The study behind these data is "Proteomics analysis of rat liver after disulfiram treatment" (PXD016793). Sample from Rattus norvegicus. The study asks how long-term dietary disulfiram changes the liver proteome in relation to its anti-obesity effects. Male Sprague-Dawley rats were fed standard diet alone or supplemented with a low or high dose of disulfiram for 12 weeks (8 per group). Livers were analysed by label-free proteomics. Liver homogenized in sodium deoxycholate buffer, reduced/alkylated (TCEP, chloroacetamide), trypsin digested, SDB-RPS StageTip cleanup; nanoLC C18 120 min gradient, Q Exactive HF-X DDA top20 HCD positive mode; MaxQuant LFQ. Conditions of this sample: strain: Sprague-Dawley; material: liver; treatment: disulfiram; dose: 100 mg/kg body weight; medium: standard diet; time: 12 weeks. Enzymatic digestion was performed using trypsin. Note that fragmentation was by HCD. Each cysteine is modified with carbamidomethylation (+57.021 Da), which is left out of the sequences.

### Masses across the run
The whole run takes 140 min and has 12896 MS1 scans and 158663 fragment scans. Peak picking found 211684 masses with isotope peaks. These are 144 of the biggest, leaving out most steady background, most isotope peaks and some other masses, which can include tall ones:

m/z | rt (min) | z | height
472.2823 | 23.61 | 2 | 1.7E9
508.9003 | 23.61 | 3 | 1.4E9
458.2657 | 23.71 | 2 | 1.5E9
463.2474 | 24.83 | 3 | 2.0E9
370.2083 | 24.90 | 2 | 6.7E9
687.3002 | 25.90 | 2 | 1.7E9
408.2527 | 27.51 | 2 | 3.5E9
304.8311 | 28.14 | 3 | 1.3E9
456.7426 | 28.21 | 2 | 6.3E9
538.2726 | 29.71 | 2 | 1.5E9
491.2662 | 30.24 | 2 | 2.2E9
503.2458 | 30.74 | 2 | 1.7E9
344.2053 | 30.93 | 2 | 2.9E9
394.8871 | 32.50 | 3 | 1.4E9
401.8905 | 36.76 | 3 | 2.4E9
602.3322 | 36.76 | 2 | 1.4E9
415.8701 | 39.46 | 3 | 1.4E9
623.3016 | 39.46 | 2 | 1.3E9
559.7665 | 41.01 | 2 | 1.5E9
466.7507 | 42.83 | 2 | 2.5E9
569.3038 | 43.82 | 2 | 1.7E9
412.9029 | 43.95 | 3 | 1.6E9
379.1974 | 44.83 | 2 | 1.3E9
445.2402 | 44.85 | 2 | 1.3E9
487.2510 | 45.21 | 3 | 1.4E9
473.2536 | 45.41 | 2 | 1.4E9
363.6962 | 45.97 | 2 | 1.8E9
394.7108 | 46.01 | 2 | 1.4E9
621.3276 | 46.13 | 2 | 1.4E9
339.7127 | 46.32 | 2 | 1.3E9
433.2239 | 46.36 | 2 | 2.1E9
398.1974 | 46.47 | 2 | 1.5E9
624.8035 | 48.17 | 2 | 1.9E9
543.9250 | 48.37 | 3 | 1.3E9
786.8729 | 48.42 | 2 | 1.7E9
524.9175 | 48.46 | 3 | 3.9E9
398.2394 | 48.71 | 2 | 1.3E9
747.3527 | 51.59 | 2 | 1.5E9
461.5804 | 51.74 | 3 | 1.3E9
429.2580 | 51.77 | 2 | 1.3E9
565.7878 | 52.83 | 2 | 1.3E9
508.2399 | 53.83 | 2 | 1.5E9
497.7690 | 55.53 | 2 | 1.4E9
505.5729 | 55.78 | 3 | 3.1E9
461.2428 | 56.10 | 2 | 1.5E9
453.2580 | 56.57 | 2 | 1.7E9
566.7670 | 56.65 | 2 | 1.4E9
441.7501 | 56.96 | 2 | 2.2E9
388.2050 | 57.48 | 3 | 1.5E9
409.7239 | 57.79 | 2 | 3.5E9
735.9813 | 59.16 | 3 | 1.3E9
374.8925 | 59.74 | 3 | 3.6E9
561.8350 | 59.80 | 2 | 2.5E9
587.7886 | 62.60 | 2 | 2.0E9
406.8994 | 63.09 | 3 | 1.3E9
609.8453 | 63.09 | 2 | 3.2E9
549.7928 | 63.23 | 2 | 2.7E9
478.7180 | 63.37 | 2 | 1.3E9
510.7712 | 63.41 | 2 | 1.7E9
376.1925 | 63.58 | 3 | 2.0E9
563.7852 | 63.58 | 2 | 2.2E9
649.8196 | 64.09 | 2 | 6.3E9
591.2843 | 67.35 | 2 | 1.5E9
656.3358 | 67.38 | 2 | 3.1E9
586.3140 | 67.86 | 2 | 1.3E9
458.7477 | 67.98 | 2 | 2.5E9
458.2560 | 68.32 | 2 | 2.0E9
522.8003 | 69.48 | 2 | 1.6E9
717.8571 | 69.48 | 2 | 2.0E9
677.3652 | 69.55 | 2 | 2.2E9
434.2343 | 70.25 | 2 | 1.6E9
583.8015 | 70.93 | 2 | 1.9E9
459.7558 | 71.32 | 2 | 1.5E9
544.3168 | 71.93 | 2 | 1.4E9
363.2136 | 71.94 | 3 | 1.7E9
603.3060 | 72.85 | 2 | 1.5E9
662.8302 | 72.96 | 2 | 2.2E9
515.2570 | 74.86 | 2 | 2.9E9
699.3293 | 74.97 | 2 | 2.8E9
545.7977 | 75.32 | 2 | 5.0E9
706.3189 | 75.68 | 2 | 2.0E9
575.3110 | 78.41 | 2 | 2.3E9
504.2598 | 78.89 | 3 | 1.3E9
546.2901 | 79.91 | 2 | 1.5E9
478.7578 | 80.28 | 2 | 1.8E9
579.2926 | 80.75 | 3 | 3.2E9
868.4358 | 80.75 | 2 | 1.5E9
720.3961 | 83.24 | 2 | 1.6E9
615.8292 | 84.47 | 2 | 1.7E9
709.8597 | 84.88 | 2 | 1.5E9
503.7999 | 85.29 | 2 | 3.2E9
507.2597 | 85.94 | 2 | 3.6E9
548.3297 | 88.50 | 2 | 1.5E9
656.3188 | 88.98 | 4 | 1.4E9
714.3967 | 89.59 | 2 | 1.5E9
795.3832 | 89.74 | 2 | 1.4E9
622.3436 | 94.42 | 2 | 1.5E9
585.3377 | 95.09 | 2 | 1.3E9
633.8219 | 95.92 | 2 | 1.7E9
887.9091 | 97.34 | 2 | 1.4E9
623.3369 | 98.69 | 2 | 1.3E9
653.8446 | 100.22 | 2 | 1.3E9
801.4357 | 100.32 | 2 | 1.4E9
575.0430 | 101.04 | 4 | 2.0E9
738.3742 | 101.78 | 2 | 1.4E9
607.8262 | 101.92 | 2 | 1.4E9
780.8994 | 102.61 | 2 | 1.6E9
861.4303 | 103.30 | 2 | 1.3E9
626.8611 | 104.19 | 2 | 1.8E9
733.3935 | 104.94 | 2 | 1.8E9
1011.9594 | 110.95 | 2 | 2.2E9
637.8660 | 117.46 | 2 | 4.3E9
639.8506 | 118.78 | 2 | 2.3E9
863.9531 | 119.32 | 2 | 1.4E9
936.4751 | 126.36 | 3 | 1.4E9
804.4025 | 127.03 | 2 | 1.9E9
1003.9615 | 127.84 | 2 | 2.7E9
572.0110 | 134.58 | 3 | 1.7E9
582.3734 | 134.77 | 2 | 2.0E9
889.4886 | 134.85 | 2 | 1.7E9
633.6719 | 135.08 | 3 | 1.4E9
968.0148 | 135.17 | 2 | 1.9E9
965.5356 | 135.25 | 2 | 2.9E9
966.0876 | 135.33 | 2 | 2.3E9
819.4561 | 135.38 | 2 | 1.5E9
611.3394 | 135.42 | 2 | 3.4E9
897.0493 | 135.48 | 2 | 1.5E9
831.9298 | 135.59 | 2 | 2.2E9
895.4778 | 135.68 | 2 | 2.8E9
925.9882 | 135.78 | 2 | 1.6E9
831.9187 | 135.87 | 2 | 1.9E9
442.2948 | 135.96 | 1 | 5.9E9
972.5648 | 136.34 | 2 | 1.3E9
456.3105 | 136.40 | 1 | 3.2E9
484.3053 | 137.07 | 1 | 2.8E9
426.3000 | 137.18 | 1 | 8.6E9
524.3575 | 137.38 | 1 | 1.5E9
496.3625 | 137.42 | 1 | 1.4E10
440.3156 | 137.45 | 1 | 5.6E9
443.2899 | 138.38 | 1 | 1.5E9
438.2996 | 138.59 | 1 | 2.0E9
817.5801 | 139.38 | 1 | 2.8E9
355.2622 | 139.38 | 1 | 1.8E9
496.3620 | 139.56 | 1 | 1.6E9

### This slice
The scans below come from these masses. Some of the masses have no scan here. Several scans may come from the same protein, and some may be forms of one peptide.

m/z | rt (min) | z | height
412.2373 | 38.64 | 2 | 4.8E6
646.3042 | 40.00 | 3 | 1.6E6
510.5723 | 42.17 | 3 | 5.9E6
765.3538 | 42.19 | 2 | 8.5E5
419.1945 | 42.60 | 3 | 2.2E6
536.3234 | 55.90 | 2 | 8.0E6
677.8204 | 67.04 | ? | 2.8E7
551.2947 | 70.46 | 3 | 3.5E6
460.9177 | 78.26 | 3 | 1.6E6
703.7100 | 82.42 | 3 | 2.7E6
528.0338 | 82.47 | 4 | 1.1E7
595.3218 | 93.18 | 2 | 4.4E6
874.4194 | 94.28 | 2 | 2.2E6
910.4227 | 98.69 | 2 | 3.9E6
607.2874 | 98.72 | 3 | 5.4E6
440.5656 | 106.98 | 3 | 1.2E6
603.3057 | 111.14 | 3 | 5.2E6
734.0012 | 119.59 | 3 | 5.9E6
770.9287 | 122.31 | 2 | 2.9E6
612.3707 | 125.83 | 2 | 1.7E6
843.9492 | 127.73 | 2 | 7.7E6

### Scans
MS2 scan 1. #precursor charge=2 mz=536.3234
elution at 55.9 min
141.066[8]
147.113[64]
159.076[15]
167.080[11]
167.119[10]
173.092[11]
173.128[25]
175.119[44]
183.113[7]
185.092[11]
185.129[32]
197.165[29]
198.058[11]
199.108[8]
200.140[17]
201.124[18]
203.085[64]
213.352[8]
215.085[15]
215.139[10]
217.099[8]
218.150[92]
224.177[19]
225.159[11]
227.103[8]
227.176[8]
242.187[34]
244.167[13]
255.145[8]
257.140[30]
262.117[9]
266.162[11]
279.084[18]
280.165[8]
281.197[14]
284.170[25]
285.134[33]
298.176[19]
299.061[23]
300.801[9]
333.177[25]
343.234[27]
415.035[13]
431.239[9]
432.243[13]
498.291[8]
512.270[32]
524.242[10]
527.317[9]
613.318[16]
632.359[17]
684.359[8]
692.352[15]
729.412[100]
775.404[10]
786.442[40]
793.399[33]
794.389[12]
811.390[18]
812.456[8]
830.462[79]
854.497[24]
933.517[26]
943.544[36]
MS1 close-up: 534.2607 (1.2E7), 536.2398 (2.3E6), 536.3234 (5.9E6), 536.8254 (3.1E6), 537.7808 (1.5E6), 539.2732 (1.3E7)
Fragment annotation: {"147.113": "y(1)", "167.080": "int. PS-18", "185.092": "int. PS", "199.108": "int. TP", "200.140": "y(2)-18", "201.124": "y(2)-17", "215.139": "int. LT", "218.150": "y(2)", "224.177": "b(2)-18", "225.159": "b(2)-17", "242.187": "b(2)", "280.165": "int. PSL-18", "298.176": "int. PSL", "333.177": "y(3)", "343.234": "b(3)", "432.243": "y(4)", "512.270": "int. PSLVD", "527.317": "b(5)", "632.359": "y(6)", "729.412": "y(7)", "812.456": "y(8)-18", "830.462": "y(8)", "854.497": "b(8)", "943.544": "y(9)"}
Top candidate: KLTPSLVDAK
How sure: near certain

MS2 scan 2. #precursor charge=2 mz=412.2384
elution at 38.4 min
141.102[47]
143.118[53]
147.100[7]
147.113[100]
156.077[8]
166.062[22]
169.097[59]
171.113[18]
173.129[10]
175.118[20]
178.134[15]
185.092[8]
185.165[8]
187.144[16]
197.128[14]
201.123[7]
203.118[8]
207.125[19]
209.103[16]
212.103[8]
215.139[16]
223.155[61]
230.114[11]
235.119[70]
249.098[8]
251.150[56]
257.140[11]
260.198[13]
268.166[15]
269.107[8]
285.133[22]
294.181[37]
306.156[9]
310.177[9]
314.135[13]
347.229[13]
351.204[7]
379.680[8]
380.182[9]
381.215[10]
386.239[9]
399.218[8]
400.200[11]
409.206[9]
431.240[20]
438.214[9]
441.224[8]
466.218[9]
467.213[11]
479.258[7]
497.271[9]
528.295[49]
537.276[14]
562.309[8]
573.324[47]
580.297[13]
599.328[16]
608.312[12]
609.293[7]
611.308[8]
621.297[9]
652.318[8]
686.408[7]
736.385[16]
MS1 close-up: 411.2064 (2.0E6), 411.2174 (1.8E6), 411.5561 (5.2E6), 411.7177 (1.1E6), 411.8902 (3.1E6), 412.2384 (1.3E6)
Fragment annotation: {"147.113": "y(1)", "223.155": "a(2)", "251.150": "b(2)", "260.198": "y(2)", "314.135": "int. PES", "347.229": "y(3)", "573.324": "y(5)", "686.408": "y(6)"}
Top candidate: HLPESLK
How sure: very likely

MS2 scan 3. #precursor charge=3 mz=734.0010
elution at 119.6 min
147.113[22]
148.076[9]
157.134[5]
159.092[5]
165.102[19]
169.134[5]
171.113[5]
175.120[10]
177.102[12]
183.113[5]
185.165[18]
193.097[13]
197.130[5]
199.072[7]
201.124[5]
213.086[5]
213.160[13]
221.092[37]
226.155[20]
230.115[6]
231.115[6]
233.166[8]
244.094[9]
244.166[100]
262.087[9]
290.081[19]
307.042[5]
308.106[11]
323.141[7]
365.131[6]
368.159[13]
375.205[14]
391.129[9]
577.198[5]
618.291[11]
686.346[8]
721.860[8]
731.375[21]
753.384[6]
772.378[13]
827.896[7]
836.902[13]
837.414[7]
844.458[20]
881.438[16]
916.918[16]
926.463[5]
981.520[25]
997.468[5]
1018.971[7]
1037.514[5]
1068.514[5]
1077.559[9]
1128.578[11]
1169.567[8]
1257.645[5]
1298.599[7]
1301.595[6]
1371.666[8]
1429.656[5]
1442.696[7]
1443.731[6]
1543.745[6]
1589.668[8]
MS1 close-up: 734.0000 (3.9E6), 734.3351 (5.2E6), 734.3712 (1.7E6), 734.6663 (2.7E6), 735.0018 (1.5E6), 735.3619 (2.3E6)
Fragment annotation: {"147.113": "y(1)", "193.097": "a(2)", "221.092": "b(2)", "226.155": "y(2)-18", "244.094": "int. DQ", "244.166": "y(2)", "262.087": "int. CE-28", "290.081": "int. CE", "308.106": "int. FC", "368.159": "b(3)", "375.205": "y(3)", "391.129": "int. CET", "618.291": "y(5)", "686.346": "y(11)^2+", "721.860": "y(12)^2+", "731.375": "y(6)", "772.378": "y(13)^2+", "827.896": "y(14)-18^2+", "836.902": "y(14)^2+", "844.458": "y(7)", "916.918": "y(15)^2+", "981.520": "y(8)", "1018.971": "y(17)^2+", "1128.578": "y(9)", "1371.666": "y(11)", "1442.696": "y(12)", "1543.745": "y(13)"}
Top candidate: YGFCETADQFHILNEMPK
How sure: near certain

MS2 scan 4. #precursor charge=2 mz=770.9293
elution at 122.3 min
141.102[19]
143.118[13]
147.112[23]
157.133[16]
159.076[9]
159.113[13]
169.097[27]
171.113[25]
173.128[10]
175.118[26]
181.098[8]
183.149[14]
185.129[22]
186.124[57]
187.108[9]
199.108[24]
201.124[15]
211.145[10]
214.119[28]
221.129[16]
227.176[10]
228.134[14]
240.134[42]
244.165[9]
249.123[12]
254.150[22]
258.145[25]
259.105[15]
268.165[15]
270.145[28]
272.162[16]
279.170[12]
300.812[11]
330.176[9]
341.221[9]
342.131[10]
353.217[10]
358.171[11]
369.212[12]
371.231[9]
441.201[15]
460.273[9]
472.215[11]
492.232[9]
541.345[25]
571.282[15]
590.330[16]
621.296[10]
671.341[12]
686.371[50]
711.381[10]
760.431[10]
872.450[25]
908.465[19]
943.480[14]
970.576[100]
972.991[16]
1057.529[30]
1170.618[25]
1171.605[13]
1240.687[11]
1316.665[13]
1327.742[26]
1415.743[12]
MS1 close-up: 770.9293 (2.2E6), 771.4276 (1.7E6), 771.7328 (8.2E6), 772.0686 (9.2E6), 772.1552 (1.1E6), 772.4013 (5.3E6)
Fragment annotation: {"147.112": "y(1)", "186.124": "a(2)", "214.119": "b(2)", "259.105": "int. SGN", "330.176": "a(4)", "358.171": "b(4)", "472.215": "b(5)", "571.282": "b(6)", "590.330": "y(5)", "760.431": "y(7)", "970.576": "y(9)", "1240.687": "y(12)", "1327.742": "y(13)"}
Top candidate: NVSGNVPLAVCGLLK
How sure: near certain
Probable co-eluting peptide: TPAVEGLTEVEEEELRAELAK, charge 3, m/z 771.73; its peaks: b(2) 199.108, b(3) 270.145, b(4) 369.212, y(4) 460.273, y(11) 1316.665, y(12) 1415.743

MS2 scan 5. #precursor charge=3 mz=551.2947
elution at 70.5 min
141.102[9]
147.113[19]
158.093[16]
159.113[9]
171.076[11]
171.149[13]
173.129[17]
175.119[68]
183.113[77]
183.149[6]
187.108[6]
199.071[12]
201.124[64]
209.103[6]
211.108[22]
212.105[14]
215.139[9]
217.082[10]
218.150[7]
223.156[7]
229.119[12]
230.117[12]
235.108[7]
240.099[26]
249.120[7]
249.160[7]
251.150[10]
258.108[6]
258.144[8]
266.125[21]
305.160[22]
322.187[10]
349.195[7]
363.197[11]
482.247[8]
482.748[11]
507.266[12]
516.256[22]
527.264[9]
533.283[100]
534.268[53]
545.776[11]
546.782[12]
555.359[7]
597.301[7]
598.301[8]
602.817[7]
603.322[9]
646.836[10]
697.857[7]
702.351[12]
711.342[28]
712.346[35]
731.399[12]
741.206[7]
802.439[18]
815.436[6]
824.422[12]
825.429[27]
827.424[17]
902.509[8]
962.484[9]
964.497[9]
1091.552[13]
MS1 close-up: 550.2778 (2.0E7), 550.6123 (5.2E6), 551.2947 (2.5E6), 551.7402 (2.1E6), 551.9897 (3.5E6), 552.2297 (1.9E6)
Fragment annotation: -
Top candidate: unknown

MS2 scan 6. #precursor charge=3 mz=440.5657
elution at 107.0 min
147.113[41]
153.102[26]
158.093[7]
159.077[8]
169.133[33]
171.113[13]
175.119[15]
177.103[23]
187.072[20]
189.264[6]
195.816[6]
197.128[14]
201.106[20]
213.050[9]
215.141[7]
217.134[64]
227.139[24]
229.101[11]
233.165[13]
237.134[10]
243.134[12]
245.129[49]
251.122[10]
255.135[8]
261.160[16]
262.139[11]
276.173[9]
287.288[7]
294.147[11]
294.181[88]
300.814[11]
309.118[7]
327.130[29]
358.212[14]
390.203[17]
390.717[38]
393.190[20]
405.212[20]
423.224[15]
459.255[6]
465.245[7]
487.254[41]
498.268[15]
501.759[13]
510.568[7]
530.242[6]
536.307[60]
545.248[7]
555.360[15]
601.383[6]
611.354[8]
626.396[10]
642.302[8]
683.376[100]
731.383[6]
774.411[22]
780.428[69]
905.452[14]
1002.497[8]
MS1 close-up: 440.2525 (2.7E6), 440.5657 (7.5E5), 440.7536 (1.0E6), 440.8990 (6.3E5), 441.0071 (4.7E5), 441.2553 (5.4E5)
Fragment annotation: {"147.113": "y(1)", "153.102": "b(2)-18", "171.113": "b(2)", "262.139": "y(2)", "498.268": "y(4)", "501.759": "y(8)^2+", "611.354": "y(5)", "774.411": "y(6)", "905.452": "y(7)", "1002.497": "y(8)"}
Top candidate: LGFPMYLHVDK
How sure: very likely

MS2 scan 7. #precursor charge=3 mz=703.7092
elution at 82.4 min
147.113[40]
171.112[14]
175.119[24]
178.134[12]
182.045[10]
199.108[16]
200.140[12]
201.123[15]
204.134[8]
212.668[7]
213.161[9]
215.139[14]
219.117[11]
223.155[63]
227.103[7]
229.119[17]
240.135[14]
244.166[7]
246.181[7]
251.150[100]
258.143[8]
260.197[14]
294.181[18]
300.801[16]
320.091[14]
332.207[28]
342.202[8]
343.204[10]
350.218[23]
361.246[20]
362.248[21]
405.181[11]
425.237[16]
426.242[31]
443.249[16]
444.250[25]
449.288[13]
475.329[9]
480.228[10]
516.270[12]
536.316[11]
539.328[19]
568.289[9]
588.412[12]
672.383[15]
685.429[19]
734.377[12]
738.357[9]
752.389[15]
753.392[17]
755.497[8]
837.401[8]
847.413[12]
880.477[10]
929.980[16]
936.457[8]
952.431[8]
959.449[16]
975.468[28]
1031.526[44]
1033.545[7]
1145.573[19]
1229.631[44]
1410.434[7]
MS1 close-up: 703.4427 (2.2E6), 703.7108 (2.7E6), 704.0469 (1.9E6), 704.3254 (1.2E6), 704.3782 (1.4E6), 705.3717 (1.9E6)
Fragment annotation: {"147.113": "y(1)", "171.112": "int. PT-28", "199.108": "int. PT", "204.134": "y(3)^2+", "213.161": "int. LV", "223.155": "a(2)", "240.135": "int. EK-18", "251.150": "b(2)", "258.143": "int. EK", "294.181": "y(2)", "332.207": "b(3)-18", "350.218": "b(3)", "449.288": "b(4)", "516.270": "y(8)^2+", "536.316": "b(5)", "672.383": "y(5)", "734.377": "b(7)-18", "738.357": "int. PFDHQL", "752.389": "b(7)", "880.477": "b(8)", "929.980": "y(16)^2+", "1031.526": "y(8)", "1229.631": "y(10)"}
Top candidate: HLVVSSEKPTPFDHQLFK
How sure: near certain

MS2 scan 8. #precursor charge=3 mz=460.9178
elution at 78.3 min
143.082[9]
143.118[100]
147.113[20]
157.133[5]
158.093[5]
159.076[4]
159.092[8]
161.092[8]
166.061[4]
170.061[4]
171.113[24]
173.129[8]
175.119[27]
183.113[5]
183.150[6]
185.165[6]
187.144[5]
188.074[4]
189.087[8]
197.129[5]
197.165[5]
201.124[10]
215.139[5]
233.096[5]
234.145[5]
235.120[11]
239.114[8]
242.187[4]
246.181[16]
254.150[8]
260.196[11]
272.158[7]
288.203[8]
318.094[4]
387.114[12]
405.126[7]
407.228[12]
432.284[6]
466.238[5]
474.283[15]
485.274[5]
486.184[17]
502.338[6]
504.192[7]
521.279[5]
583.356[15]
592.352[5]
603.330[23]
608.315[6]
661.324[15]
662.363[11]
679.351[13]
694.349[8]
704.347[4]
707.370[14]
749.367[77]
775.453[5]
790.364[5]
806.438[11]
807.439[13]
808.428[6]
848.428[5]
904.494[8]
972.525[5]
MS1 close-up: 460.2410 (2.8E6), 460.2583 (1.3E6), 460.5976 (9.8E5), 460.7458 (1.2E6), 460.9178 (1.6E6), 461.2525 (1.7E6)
Fragment annotation: {"143.118": "a(2)", "158.093": "y(1)-17", "159.092": "imm W", "171.113": "b(2)", "175.119": "y(1)", "254.150": "b(3)-18", "272.158": "b(3)", "288.203": "y(2)", "474.283": "y(3)", "603.330": "y(4)", "608.315": "b(6)", "662.363": "y(11)^2+", "679.351": "b(7)", "972.525": "y(8)"}
Top candidate: GLTHAQAVEWIR
How sure: near certain
Probable co-eluting peptide: LKNEIPNSHILDQYR, charge 4, m/z 460.75; its peaks: b(2) 242.187, y(3) 466.238, b(4) 485.274, y(5) 694.349, y(6) 807.439

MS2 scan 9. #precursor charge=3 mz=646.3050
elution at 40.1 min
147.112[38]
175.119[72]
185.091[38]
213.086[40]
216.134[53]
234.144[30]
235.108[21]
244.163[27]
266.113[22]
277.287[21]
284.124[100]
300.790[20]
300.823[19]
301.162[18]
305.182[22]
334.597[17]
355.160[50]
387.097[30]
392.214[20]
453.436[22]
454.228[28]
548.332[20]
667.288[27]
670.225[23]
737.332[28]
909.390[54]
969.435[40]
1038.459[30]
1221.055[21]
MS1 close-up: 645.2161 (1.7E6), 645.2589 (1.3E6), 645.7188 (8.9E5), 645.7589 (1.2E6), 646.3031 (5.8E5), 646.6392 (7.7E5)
Fragment annotation: {"147.112": "y(1)", "185.091": "a(2)", "213.086": "b(2)", "216.134": "y(2)-18", "234.144": "y(2)", "266.113": "b(3)-18", "284.124": "b(3)", "305.182": "y(3)", "355.160": "b(4)", "392.214": "y(4)", "454.228": "b(5)", "1038.459": "y(10)"}
Top candidate: DPAAVTESKEESTEASASK
How sure: near certain

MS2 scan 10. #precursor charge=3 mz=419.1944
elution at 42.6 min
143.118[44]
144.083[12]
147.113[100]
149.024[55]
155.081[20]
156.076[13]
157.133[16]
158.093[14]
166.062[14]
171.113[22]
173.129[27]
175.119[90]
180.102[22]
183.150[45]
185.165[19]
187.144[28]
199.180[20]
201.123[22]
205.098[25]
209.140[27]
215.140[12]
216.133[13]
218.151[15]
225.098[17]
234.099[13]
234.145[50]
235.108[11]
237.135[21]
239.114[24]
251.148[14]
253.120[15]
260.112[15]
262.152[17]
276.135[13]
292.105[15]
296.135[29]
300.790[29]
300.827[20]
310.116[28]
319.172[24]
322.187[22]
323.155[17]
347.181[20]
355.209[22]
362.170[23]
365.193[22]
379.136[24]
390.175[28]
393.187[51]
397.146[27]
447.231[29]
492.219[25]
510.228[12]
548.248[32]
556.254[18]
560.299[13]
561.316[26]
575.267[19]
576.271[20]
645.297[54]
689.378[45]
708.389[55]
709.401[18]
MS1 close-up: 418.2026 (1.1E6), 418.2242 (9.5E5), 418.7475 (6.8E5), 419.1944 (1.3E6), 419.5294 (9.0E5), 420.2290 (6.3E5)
Fragment annotation: {"235.108": "y(2)-18", "253.120": "y(2)", "292.105": "b(3)-18", "310.116": "b(3)", "323.155": "y(6)^2+", "379.136": "b(4)-18", "390.175": "y(3)", "397.146": "b(4)", "492.219": "b(5)-18", "510.228": "b(5)", "548.248": "y(5)", "645.297": "y(6)"}
Top candidate: GDHSLTPGTHYA
How sure: near certain

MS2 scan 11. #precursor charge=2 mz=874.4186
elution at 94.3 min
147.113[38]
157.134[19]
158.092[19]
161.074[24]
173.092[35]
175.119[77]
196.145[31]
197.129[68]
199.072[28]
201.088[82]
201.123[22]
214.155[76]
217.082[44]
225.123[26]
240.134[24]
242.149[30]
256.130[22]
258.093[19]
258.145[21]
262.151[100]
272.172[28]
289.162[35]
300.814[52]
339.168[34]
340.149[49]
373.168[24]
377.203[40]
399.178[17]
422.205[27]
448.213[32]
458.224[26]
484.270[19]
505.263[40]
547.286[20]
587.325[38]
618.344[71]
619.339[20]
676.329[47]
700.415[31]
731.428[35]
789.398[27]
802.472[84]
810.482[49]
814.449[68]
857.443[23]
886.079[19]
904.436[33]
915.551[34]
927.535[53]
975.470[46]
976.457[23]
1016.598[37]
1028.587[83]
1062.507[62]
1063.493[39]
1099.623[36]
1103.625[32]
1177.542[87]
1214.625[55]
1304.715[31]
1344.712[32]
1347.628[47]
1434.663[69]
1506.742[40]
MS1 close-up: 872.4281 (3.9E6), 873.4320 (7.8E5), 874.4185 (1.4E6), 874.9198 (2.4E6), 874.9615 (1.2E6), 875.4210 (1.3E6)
Fragment annotation: {"158.092": "y(1)-17", "173.092": "a(2)", "175.119": "y(1)", "201.088": "b(2)", "240.134": "int. ISG-18", "258.145": "int. ISG", "262.151": "y(2)", "448.213": "y(4)", "458.224": "b(5)", "547.286": "y(5)", "676.329": "y(6)", "789.398": "y(7)", "904.436": "y(8)", "975.470": "y(9)", "1062.507": "y(10)", "1177.542": "y(11)", "1347.628": "y(13)", "1434.663": "y(14)"}
Top candidate: EAISGLDSADIEVADSR
How sure: near certain

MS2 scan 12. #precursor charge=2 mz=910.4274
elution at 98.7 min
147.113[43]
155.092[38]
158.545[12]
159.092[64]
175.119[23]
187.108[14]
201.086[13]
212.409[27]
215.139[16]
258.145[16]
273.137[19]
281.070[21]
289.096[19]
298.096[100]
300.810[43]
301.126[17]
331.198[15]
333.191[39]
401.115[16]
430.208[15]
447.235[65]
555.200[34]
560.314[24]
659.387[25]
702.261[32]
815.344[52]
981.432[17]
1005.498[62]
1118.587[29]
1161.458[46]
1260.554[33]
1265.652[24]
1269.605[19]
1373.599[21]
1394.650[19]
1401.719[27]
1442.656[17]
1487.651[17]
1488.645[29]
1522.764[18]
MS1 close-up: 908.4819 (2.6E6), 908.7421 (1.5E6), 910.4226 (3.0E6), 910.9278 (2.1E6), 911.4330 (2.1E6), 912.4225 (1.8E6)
Fragment annotation: {"147.113": "y(1)", "159.092": "imm W", "258.145": "int. LGS", "273.137": "int. NW-28", "289.096": "int. CQ", "298.096": "b(2)", "301.126": "int. NW", "333.191": "y(2)", "430.208": "y(3)-17", "447.235": "y(3)", "555.200": "b(4)", "560.314": "y(4)", "659.387": "y(5)", "702.261": "b(5)", "815.344": "b(6)", "1005.498": "y(9)", "1118.587": "y(10)", "1161.458": "b(10)", "1260.554": "b(11)", "1265.652": "y(11)", "1373.599": "b(12)", "1487.651": "b(13)", "1488.645": "b(13) 13C", "1522.764": "y(13)"}
Top candidate: HCQEFLGSSDVINWK
How sure: near certain

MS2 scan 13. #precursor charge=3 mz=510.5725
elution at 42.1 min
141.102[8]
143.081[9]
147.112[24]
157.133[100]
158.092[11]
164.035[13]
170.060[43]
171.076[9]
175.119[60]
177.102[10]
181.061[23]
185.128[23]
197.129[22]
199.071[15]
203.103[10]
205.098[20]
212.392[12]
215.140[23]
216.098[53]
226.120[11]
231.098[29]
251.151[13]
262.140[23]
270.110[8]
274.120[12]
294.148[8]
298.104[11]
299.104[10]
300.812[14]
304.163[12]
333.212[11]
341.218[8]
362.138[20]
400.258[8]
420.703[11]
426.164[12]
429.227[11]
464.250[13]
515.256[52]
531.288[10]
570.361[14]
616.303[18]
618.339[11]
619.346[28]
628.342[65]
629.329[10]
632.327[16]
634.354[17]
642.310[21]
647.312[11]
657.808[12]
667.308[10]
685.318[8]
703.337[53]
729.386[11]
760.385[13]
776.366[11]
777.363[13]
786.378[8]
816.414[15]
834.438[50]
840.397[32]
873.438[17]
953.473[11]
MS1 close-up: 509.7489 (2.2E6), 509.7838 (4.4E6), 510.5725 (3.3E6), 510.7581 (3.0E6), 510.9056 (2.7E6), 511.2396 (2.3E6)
Fragment annotation: {"158.092": "y(1)-17", "175.119": "y(1)", "199.071": "b(2)-17", "216.098": "b(2)", "226.120": "int. PAG", "362.138": "int. TEM", "420.703": "y(8)^2+", "515.256": "y(5)", "616.303": "y(6)", "657.808": "y(12)^2+", "685.318": "y(7)-18", "703.337": "y(7)", "840.397": "y(8)", "953.473": "y(9)"}
Top candidate: SQTEMLHSTPAGDR
How sure: near certain
Probable co-eluting peptide: FGSTPVQER, charge 2, m/z 510.76; its peaks: b(2) 205.098, y(2) 304.163, y(4) 531.288, y(5) 628.342, y(6) 729.386, y(8) 873.438

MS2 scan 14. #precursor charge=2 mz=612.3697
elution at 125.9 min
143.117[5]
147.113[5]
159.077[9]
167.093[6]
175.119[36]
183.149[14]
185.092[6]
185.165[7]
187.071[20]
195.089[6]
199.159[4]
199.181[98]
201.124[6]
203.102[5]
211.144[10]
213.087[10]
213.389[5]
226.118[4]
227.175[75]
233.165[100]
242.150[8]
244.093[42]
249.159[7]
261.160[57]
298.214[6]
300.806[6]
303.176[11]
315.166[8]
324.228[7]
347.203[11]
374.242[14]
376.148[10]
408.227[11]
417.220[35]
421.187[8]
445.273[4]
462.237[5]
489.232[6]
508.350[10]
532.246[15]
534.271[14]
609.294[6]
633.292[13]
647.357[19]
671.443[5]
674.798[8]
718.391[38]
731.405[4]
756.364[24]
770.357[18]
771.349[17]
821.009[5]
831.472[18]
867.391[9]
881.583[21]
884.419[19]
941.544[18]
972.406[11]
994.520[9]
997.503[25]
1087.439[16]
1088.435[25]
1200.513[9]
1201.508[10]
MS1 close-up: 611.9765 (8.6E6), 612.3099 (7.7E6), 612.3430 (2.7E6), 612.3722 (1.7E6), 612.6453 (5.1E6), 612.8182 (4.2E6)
Fragment annotation: {"147.113": "y(1)", "159.077": "a(2)", "187.071": "b(2)", "244.093": "b(3)", "261.160": "y(2)", "374.242": "y(3)", "445.273": "y(4)", "671.443": "y(6)", "881.583": "y(8)"}
Top candidate: DAGVPIILAINK
How sure: near certain
Probable co-eluting peptide: ILFIFIDSDHTDNQR, charge 3, m/z 611.98; its peaks: y(1) 175.119, b(2) 227.175, y(2) 303.176, y(3) 417.220, y(4) 532.246, y(5) 633.292, y(6) 770.357, y(8) 972.406, y(9) 1087.439

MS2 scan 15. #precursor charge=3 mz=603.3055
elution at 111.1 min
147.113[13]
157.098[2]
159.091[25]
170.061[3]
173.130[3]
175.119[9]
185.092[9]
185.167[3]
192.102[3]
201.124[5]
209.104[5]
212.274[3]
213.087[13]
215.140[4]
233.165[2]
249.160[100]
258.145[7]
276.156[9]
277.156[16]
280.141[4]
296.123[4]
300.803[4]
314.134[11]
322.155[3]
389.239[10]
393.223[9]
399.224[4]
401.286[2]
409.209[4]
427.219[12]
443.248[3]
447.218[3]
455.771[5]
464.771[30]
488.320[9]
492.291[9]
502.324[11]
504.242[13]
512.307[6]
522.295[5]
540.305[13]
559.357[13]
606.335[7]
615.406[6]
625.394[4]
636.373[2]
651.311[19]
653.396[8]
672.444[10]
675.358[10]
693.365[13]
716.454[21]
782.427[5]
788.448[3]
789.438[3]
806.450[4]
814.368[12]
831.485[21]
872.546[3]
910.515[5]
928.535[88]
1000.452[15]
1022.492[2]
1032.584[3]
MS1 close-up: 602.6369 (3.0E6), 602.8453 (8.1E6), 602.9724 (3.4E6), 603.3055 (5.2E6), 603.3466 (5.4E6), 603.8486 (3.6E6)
Fragment annotation: {"147.113": "y(1)", "159.091": "imm W", "209.104": "b(2)", "258.145": "y(2)-18", "276.156": "y(2)", "280.141": "b(3)", "393.223": "b(4)", "447.218": "y(4)", "492.291": "b(5)", "504.242": "y(5)", "606.335": "b(6)", "651.311": "y(6)", "675.358": "b(7)-18", "693.365": "b(7)", "788.448": "b(8)-18", "789.438": "b(8)-17", "806.450": "b(8)", "814.368": "y(7)", "1000.452": "y(8)"}
Top candidate: HAALVNSIWYFGGNEK via the M+2 peak
How sure: near certain

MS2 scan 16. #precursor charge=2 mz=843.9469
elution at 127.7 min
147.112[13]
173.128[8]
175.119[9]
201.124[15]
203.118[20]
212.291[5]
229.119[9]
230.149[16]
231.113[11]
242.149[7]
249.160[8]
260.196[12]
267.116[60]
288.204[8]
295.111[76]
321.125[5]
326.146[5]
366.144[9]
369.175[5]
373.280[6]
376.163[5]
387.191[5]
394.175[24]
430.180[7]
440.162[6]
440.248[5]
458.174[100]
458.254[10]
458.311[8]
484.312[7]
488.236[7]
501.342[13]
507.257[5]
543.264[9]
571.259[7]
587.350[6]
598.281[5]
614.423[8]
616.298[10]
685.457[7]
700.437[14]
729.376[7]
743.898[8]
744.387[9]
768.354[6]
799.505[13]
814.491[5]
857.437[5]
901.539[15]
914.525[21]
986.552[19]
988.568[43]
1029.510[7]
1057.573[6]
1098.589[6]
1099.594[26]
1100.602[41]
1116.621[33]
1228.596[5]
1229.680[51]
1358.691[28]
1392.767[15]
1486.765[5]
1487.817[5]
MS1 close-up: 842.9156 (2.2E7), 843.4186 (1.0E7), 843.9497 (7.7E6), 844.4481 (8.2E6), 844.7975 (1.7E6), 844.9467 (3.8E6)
Fragment annotation: {"147.112": "y(1)", "231.113": "b(2)-64", "242.149": "int. IQ", "260.196": "y(2)", "267.116": "a(2)", "295.111": "b(2)", "373.280": "y(3)", "394.175": "b(3)-64", "430.180": "a(3)", "440.162": "b(3)-18", "458.174": "b(3)", "484.312": "y(4)-17", "501.342": "y(4)", "507.257": "b(4)-64", "543.264": "a(4)", "571.259": "b(4)", "614.423": "y(5)", "685.457": "y(6)", "814.491": "y(7)", "901.539": "y(8)", "988.568": "y(9)", "1099.594": "y(10)-17", "1116.621": "y(10)", "1392.767": "y(12)"}
Top candidate: M(ox)FYIQSSEALQILK
How sure: near certain
Probable co-eluting peptide: VTKEEWDVIEGLIR, charge 2, m/z 843.96; its peaks: y(1) 175.119, b(2) 201.124, y(2) 288.204, y(5) 587.350, y(6) 700.437, y(7) 799.505, y(8) 914.525, y(9) 1100.602, y(11) 1358.691

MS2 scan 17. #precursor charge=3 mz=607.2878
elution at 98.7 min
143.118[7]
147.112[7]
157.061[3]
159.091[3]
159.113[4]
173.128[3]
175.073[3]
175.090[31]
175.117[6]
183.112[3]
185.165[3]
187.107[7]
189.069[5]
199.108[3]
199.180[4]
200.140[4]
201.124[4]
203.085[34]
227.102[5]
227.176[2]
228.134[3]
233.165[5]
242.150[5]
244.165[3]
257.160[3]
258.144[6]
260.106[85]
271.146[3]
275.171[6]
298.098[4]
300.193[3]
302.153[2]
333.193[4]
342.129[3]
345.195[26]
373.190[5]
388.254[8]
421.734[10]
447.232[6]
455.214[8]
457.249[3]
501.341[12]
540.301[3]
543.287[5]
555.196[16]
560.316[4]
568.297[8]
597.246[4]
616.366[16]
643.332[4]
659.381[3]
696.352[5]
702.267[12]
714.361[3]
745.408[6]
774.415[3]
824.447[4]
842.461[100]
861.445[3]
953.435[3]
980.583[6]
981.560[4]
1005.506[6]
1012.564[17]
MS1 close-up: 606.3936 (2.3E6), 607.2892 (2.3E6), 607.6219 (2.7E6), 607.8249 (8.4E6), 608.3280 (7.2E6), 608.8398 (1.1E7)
The same neutral mass as scan 12, at another charge and at about the same time. Shared peaks include scan 12's b(4), b(5), y(1), y(2), y(3), y(4), y(5) and y(9).
Fragment annotation: {"147.112": "y(1)", "159.091": "imm W", "298.098": "b(2)", "333.193": "y(2)", "447.232": "y(3)", "543.287": "y(4)-17", "555.196": "b(4)", "560.316": "y(4)", "659.381": "y(5)", "702.267": "b(5)", "774.415": "y(6)", "861.445": "y(7)", "1005.506": "y(9)"}
Top candidate: HCQEFLGSSDVINWK
How sure: very likely

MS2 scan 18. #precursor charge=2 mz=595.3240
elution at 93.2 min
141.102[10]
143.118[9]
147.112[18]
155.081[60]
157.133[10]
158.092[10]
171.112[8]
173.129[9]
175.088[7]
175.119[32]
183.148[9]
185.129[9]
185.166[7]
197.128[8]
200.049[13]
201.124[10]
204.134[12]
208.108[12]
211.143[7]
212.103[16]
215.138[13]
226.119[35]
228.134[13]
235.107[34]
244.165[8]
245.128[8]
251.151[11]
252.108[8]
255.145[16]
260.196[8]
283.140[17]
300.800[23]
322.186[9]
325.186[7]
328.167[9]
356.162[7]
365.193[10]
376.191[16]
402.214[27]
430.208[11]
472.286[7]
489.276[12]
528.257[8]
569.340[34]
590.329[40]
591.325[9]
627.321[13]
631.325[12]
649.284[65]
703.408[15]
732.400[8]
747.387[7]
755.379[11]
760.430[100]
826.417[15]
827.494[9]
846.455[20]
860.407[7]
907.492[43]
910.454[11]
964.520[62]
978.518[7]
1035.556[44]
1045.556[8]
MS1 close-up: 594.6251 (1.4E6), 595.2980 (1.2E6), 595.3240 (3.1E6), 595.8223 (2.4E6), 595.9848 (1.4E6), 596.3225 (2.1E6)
Fragment annotation: {"143.118": "int. GL-28", "155.081": "b(2)", "158.092": "y(1)-17", "171.112": "int. GL", "173.129": "int. LS-28", "175.119": "y(1)", "197.128": "int. LT-18", "201.124": "int. LS", "208.108": "b(3)-18", "215.138": "int. LT", "226.119": "b(3)", "255.145": "a(4)", "283.140": "b(4)", "376.191": "y(4)", "402.214": "a(5)", "430.208": "b(5)", "489.276": "y(5)", "590.329": "y(6)", "703.408": "y(7)", "760.430": "y(8)", "907.492": "y(9)", "964.520": "y(10)", "1035.556": "y(11)"}
Top candidate: GPAGFGLTLSGGR
How sure: very likely

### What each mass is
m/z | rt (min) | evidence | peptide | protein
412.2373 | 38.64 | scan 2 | HLPESLK | Keg1
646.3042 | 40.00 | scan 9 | DPAAVTESKEESTEASASK | Hm13
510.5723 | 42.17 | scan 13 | SQTEMLHSTPAGDR | Tmem41b
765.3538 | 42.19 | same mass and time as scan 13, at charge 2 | SQTEMLHSTPAGDR | Tmem41b
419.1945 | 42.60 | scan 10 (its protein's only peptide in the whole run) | GDHSLTPGTHYA | Orai1 (rests on one peptide)
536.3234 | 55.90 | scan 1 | KLTPSLVDAK | Keg1
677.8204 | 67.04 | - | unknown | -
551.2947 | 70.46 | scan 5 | unknown | -
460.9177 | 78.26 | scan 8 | GLTHAQAVEWIR | Magix
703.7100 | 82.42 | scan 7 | HLVVSSEKPTPFDHQLFK | Keg1
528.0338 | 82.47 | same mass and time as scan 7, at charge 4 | HLVVSSEKPTPFDHQLFK | Keg1
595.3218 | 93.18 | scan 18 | GPAGFGLTLSGGR | Magix
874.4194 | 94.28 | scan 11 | EAISGLDSADIEVADSR | Magix
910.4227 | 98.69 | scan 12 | HCQEFLGSSDVINWK | Keg1
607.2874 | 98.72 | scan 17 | HCQEFLGSSDVINWK | Keg1
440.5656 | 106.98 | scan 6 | LGFPMYLHVDK | Keg1
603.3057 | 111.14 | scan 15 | HAALVNSIWYFGGNEK via the M+2 peak | Keg1
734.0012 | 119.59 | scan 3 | YGFCETADQFHILNEMPK | a variant or close relative of C8g
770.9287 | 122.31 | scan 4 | NVSGNVPLAVCGLLK | Magix
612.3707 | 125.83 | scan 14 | DAGVPIILAINK | Mtif2
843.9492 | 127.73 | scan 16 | M(ox)FYIQSSEALQILK | Keg1

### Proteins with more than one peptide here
- Scans 1, 2, 6, 7, 12, 15, 16 and 17: 7 peptides of Glycine N-acyltransferase-like protein Keg1 (Keg1, Q9Z2Y0). These scans cover residues 1-14, 20-26, 84-98, 141-168, 176-191 and 256-266 of its 295 residues.
- Scans 4, 8, 11 and 18: 4 peptides of PDZ domain-containing protein MAGIX (Magix, Q6AYQ0). These scans cover residues 65-81, 134-161 and 187-198 of its 326 residues.